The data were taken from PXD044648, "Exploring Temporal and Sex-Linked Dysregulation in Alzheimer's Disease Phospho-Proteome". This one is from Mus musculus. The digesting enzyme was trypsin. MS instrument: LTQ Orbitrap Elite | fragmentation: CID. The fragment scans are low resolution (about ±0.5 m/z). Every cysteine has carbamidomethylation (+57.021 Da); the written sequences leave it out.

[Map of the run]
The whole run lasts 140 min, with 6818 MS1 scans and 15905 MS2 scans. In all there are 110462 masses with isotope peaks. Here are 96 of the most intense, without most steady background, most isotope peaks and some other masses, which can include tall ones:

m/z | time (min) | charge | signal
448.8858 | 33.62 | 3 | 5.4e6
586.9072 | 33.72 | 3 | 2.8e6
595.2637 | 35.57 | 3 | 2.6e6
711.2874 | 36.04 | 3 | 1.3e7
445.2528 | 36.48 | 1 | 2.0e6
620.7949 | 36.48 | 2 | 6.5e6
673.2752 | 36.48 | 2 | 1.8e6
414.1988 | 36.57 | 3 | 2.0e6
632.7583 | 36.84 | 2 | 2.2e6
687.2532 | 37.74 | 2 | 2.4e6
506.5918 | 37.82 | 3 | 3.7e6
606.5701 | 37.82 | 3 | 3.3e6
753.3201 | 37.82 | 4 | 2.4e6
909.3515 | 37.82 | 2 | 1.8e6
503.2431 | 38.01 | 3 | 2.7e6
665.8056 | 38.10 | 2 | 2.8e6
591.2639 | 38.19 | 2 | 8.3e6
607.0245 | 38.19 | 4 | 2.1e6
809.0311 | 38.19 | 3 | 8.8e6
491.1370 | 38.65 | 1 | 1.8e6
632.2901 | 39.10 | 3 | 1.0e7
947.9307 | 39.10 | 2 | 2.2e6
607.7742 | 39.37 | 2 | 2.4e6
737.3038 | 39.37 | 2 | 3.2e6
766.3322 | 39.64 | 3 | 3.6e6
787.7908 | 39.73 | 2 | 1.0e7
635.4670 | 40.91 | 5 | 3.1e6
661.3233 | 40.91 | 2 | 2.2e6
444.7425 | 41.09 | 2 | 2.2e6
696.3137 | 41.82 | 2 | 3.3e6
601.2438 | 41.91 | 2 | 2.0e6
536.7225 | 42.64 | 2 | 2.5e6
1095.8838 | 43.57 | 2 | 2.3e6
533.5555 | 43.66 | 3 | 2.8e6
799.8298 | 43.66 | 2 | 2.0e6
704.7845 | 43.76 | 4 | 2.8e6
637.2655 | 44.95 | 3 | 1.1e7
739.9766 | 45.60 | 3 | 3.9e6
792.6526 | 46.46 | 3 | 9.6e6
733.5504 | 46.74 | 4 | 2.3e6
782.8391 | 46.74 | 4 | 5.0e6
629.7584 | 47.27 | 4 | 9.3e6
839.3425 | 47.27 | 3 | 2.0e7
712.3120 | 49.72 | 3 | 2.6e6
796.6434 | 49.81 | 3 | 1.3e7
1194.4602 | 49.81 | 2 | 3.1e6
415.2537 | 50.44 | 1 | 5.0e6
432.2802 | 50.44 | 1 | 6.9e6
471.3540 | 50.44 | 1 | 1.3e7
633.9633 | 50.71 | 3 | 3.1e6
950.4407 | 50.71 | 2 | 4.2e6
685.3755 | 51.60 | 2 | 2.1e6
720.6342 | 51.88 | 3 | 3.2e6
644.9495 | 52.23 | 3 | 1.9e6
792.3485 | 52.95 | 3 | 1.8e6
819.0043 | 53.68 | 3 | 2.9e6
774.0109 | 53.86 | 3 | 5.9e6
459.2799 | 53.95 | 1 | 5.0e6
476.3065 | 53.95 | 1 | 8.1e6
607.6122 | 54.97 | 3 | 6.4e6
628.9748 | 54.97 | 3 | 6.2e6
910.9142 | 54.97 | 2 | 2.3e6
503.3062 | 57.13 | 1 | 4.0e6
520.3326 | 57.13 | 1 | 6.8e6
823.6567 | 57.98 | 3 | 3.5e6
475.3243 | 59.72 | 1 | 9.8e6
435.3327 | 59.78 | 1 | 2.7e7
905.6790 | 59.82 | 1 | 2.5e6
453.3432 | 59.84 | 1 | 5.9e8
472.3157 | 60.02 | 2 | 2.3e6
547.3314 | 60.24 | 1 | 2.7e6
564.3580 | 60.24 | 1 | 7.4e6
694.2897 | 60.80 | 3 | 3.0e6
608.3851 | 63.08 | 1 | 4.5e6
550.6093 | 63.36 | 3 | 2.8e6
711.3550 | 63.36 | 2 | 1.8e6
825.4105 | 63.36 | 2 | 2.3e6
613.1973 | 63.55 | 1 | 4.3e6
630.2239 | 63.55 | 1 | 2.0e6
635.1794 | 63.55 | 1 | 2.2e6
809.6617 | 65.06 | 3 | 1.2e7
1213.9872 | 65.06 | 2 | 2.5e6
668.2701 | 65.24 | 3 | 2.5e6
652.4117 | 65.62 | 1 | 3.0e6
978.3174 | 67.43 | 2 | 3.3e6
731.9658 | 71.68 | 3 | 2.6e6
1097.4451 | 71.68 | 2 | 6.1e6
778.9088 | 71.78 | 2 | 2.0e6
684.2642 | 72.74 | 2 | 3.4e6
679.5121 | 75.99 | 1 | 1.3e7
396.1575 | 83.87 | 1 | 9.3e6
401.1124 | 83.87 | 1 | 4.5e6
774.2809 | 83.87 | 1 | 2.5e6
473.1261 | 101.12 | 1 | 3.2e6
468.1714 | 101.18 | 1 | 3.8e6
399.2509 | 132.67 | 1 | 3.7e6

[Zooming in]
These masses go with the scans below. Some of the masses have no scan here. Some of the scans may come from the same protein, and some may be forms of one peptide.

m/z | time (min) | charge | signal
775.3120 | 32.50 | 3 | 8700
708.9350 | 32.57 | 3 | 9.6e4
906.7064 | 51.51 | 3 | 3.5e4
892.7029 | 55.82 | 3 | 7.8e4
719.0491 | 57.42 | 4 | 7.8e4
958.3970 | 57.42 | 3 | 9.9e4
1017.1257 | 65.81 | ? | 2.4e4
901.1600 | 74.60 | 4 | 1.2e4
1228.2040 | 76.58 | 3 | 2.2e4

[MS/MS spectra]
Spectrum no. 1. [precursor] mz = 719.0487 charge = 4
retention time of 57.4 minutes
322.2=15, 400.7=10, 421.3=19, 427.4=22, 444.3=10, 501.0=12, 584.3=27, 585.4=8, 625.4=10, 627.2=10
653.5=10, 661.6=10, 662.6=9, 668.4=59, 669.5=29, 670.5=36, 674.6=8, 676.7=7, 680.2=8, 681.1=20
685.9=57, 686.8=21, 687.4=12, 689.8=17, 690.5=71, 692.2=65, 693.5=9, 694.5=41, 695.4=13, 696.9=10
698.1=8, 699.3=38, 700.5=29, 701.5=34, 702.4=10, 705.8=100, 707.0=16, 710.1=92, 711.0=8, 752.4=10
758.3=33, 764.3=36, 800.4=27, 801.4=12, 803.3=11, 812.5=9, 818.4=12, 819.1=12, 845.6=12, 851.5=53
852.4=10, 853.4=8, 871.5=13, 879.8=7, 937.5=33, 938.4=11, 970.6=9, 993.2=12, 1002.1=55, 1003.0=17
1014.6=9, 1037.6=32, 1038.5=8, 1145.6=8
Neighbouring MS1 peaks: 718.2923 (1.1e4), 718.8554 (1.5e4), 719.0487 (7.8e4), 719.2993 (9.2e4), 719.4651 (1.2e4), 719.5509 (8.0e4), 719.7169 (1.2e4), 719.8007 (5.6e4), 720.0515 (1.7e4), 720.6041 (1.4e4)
Peak labels:
mz,ion
322.2,y2
400.7,y6++
421.3,y3
584.3,y4
585.4,y4 isotope
668.4,b18+++
680.2,y11++
692.2,b19+++
694.5,precursor-H3PO4++++
699.3,y5
758.3,b14++
764.3,b21+++
800.4,y6
801.4,y6 isotope
845.6,y14++
851.5,b23+++
871.5,y7
937.5,b17++
1002.1,b18++
1037.6,b19++
1145.6,b21++
Sequences that fit:
- RSPQGSSES[Phospho]TSSDKEDDEATDYVFR	30%
- RS[Phospho]PQGSSESTSSDKEDDEATDYVFR	25%
- RSPQGSSESTS[Phospho]SDKEDDEATDYVFR	10%
- RSPQGSSEST[Phospho]SSDKEDDEATDYVFR	10%
Source protein: Small G protein signaling modulator 1 (Sgsm1, Q8BPQ7), if the peptide is right

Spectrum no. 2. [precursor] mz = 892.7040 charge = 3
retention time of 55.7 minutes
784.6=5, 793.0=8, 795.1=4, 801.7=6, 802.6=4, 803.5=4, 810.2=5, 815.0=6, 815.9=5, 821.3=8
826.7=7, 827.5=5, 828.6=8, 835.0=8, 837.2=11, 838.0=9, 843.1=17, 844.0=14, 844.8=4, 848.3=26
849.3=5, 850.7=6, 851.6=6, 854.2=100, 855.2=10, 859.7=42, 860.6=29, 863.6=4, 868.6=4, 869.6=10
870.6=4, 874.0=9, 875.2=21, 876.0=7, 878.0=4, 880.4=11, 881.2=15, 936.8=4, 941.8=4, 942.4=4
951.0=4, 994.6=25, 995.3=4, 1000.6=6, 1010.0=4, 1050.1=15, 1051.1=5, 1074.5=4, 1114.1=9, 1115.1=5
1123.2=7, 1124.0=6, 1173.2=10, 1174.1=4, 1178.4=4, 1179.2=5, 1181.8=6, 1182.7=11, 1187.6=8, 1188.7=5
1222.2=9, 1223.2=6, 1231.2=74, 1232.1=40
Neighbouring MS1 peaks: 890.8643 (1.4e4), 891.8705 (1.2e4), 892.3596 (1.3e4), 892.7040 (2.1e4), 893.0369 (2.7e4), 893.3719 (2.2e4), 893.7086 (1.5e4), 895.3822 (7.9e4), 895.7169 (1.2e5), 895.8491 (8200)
Peak labels:
mz,ion
821.3,y21+++ or b15-H3PO4++
859.7,precursor-H3PO4+++
994.6,y17++
1231.2,y21++
Sequences that fit:
- SQSEEQSEAS[Phospho]SEHLEQFTQSAEK	30%
- SQSEEQSEASS[Phospho]EHLEQFTQSAEK	25%
- SQSEEQSEASSEHLEQFTQS[Phospho]AEK	15%
- SQSEEQSEASSEHLEQFT[Phospho]QSAEK	15%
Source protein: Soluble lamin-associated protein of 75 kDa (Fam169a, Q5XG69)

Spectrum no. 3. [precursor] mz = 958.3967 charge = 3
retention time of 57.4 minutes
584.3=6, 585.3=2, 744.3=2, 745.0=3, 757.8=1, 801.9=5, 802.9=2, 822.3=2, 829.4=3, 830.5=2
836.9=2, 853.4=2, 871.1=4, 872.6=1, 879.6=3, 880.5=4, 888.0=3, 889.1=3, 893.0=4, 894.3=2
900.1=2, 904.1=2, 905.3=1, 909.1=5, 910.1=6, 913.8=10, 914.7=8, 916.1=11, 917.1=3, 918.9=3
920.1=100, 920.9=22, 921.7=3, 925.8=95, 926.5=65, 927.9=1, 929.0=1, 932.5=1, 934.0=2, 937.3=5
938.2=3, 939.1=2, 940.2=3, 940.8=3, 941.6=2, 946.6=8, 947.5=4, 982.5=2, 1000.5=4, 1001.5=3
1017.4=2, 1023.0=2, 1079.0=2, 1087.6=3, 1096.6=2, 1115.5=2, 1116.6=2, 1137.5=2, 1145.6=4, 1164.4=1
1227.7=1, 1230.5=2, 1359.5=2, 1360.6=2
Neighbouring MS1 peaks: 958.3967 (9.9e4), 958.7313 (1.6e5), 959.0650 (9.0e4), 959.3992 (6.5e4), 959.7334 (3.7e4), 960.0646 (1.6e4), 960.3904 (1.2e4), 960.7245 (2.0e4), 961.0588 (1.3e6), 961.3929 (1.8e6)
Peak labels:
mz,ion
584.3,y4
585.3,y4 isotope
744.3,y12++
801.9,y13++
822.3,b15++
829.4,b8
916.1,b9
917.1,b9 isotope
920.1,y15-H2O++ or y15-NH3++
925.8,precursor-H3PO4+++
937.3,b17++
1096.6,b21-H3PO4++
1115.5,y9
1230.5,y10
1359.5,y11
1360.6,y11 isotope
Sequences that fit:
- RSPQGSSESTS[Phospho]SDKEDDEATDYVFR	35%
- RSPQGSSESTSS[Phospho]DKEDDEATDYVFR	35%
- RSPQGSSES[Phospho]TSSDKEDDEATDYVFR	15%
- RSPQGSSEST[Phospho]SSDKEDDEATDYVFR	5%
Source protein: Small G protein signaling modulator 1 (Sgsm1, Q8BPQ7)

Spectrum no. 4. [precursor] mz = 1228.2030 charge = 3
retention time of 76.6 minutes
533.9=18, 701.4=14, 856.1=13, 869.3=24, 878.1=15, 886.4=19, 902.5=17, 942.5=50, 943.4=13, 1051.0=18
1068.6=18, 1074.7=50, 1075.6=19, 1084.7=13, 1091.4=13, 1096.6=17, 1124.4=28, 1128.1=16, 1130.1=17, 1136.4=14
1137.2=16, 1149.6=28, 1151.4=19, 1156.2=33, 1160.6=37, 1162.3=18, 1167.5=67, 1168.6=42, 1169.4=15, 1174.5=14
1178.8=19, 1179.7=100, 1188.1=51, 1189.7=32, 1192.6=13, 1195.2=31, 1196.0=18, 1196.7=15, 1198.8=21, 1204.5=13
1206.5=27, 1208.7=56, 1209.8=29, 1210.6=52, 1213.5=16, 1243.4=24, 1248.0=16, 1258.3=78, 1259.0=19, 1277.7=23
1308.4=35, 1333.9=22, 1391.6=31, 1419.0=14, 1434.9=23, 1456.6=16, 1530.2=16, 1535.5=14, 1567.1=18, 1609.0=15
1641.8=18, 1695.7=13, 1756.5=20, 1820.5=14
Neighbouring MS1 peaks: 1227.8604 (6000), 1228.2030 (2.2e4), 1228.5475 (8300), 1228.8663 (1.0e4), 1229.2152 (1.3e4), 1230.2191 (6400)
Peak labels:
mz,ion
942.5,y8
943.4,y8 isotope
1068.6,b11
1124.4,y19++
1136.4,b22++
1149.6,b12-H2O
1160.6,y21-H3PO4++
1167.5,b12
1168.6,b12 isotope
1195.2,precursor-H3PO4+++
1243.4,y11
1258.3,y22++
1277.7,b24++
1391.6,y25++
1419.0,b27++
1434.9,b15
Sequences that fit:
- GPSPLVTM[Oxidation]TPAVPAVT[Phospho]PVDEESS[Phospho]DGEPDQEAVQR via the M+1 peak	45%
- GPSPLVTM[Oxidation]TPAVPAVT[Phospho]PVDEES[Phospho]SDGEPDQEAVQR via the M+1 peak	40%
- GPSPLVTM[Oxidation]TPAVPAVTPVDEES[Phospho]S[Phospho]DGEPDQEAVQR via the M+1 peak	5%
Source protein: Serine/threonine-protein kinase SIK3 (Sik3, Q6P4S6)

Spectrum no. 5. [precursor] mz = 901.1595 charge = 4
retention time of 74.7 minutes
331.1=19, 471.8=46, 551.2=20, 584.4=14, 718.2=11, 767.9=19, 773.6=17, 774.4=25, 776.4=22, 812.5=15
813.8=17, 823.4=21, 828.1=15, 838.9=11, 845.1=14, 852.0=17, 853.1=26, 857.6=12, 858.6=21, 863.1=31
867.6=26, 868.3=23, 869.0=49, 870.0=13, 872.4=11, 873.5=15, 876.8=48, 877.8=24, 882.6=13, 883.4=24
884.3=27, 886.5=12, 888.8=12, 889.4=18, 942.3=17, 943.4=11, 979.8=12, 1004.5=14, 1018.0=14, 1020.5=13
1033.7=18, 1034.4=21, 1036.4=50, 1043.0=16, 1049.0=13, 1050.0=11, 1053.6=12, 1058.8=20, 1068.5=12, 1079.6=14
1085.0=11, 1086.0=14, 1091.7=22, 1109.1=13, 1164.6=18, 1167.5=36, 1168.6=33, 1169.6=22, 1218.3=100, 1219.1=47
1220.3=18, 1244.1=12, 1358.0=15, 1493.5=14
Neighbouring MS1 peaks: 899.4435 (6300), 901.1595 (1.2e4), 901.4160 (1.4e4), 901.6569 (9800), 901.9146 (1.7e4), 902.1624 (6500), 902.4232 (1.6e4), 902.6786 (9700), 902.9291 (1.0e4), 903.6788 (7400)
Peak labels: no assignments
Sequences that fit: unidentified

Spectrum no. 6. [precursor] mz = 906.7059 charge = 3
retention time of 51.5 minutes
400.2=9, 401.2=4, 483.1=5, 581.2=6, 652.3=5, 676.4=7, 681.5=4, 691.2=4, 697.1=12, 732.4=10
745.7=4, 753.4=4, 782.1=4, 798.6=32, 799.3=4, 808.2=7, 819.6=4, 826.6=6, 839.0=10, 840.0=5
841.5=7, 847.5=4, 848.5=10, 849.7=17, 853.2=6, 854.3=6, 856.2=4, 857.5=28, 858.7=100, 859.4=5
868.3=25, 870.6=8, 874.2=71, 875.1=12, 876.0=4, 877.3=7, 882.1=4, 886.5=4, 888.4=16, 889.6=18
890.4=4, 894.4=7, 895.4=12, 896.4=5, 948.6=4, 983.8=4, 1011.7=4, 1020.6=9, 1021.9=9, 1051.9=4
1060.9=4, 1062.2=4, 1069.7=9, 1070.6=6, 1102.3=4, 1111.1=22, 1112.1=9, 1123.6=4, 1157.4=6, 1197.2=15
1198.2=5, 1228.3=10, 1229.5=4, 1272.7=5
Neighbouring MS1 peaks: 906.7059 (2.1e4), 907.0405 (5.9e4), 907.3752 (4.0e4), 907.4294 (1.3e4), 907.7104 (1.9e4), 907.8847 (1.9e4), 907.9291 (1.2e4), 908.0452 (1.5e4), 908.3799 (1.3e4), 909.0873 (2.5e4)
Peak labels:
mz,ion
400.2,y3
483.1,y4-H3PO4
581.2,y4
652.3,y5
676.4,b6
697.1,b14-H3PO4++
732.4,b8-H3PO4 or b15-H3PO4++
753.4,y6
798.6,y21+++
839.0,b16++
858.7,y22+++
874.2,precursor-H3PO4+++
895.4,y7-H2O
1020.6,b20-H3PO4++
1021.9,y18++
1069.7,b20++
1111.1,b21-H3PO4++
1157.4,y9
1197.2,y21++
1228.3,y10
1229.5,y10 isotope
1272.7,b23++
Sequences that fit:
- SGT[Phospho]PPRPGSVTNMQADECTAT[Phospho]PQR	50%
- S[Phospho]GTPPRPGSVTNMQADECTAT[Phospho]PQR	45%
Source protein: Serine/arginine repetitive matrix protein 2 (Srrm2, Q8BTI8)

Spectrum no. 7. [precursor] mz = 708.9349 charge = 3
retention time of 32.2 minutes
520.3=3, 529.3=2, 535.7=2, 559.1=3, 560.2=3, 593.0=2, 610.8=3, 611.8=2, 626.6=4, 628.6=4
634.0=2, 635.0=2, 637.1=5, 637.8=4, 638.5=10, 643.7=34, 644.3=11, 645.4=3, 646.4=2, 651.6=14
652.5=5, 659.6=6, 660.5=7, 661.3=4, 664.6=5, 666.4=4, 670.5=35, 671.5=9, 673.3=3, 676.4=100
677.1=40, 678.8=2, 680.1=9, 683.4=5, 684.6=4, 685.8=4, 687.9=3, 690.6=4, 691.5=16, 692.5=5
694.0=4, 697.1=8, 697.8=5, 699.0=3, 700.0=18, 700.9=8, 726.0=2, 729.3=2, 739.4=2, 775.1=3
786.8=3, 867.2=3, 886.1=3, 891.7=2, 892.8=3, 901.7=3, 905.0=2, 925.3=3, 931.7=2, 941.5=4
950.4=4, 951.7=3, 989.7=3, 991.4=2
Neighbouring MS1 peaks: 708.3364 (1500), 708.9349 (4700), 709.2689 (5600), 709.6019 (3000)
Peak labels:
mz,ion
529.3,b5
676.4,precursor-H3PO4+++
691.5,b12-H3PO4++
Sequences that fit:
- KPESSKDS[Phospho]S[Phospho]EDESGPEEK	30%
- KPES[Phospho]SKDSS[Phospho]EDESGPEEK	15%
- KPESS[Phospho]KDSS[Phospho]EDESGPEEK	10%
- KPES[Phospho]SKDS[Phospho]SEDESGPEEK	5%
Source protein: ADP-ribose glycohydrolase MACROD2 (Macrod2, Q3UYG8), if the peptide is right

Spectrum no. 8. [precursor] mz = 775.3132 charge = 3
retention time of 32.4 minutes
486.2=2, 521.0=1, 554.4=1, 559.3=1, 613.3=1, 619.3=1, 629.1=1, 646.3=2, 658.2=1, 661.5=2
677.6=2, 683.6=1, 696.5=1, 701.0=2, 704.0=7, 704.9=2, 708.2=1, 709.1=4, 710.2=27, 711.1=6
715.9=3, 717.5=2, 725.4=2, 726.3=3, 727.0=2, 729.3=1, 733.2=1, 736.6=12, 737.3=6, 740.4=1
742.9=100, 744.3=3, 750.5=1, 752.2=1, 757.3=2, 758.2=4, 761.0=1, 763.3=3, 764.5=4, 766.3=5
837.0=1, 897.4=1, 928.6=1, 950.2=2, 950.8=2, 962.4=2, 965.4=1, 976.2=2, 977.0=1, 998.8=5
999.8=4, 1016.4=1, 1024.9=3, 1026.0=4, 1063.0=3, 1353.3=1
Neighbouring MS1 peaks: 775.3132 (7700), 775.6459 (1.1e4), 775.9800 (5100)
Peak labels:
mz,ion
710.2,b7-H2O
711.1,b7-H2O isotope
742.9,precursor-H3PO4+++
757.3,y7-H3PO4
976.2,b18-H3PO4++
998.8,y17++
1024.9,b18++
1063.0,y18++
Sequences that fit:
- AKKPESSKDS[Phospho]SEDES[Phospho]GPEEK	15%
- AKKPESSKDS[Phospho]S[Phospho]EDESGPEEK	15%
- AKKPES[Phospho]SKDSSEDES[Phospho]GPEEK	15%
- AKKPESSKDSS[Phospho]EDES[Phospho]GPEEK	15%
Source protein: ADP-ribose glycohydrolase MACROD2 (Macrod2, Q3UYG8), if the peptide is right

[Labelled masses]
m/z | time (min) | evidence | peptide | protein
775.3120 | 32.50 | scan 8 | AKKPESSKDS[Phospho]SEDES[Phospho]GPEEK (only a guess) | Macrod2, if the peptide is right
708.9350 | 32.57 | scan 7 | KPESSKDS[Phospho]S[Phospho]EDESGPEEK (only a guess) | Macrod2, if the peptide is right
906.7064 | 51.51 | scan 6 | SGT[Phospho]PPRPGSVTNMQADECTAT[Phospho]PQR (site uncertain) | Srrm2
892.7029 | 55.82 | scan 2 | SQSEEQSEAS[Phospho]SEHLEQFTQSAEK (site uncertain) | Fam169a
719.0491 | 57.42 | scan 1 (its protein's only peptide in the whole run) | RSPQGSSES[Phospho]TSSDKEDDEATDYVFR (only a guess) | Sgsm1, if the peptide is right (rests on one peptide)
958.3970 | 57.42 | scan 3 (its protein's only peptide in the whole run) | RSPQGSSESTS[Phospho]SDKEDDEATDYVFR (site uncertain) | Sgsm1 (rests on one peptide)
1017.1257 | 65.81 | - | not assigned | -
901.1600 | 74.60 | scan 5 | not assigned | -
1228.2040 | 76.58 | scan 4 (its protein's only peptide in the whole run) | GPSPLVTM[Oxidation]TPAVPAVT[Phospho]PVDEESS[Phospho]DGEPDQEAVQR via the M+1 peak (site uncertain) | Sik3 (rests on one peptide)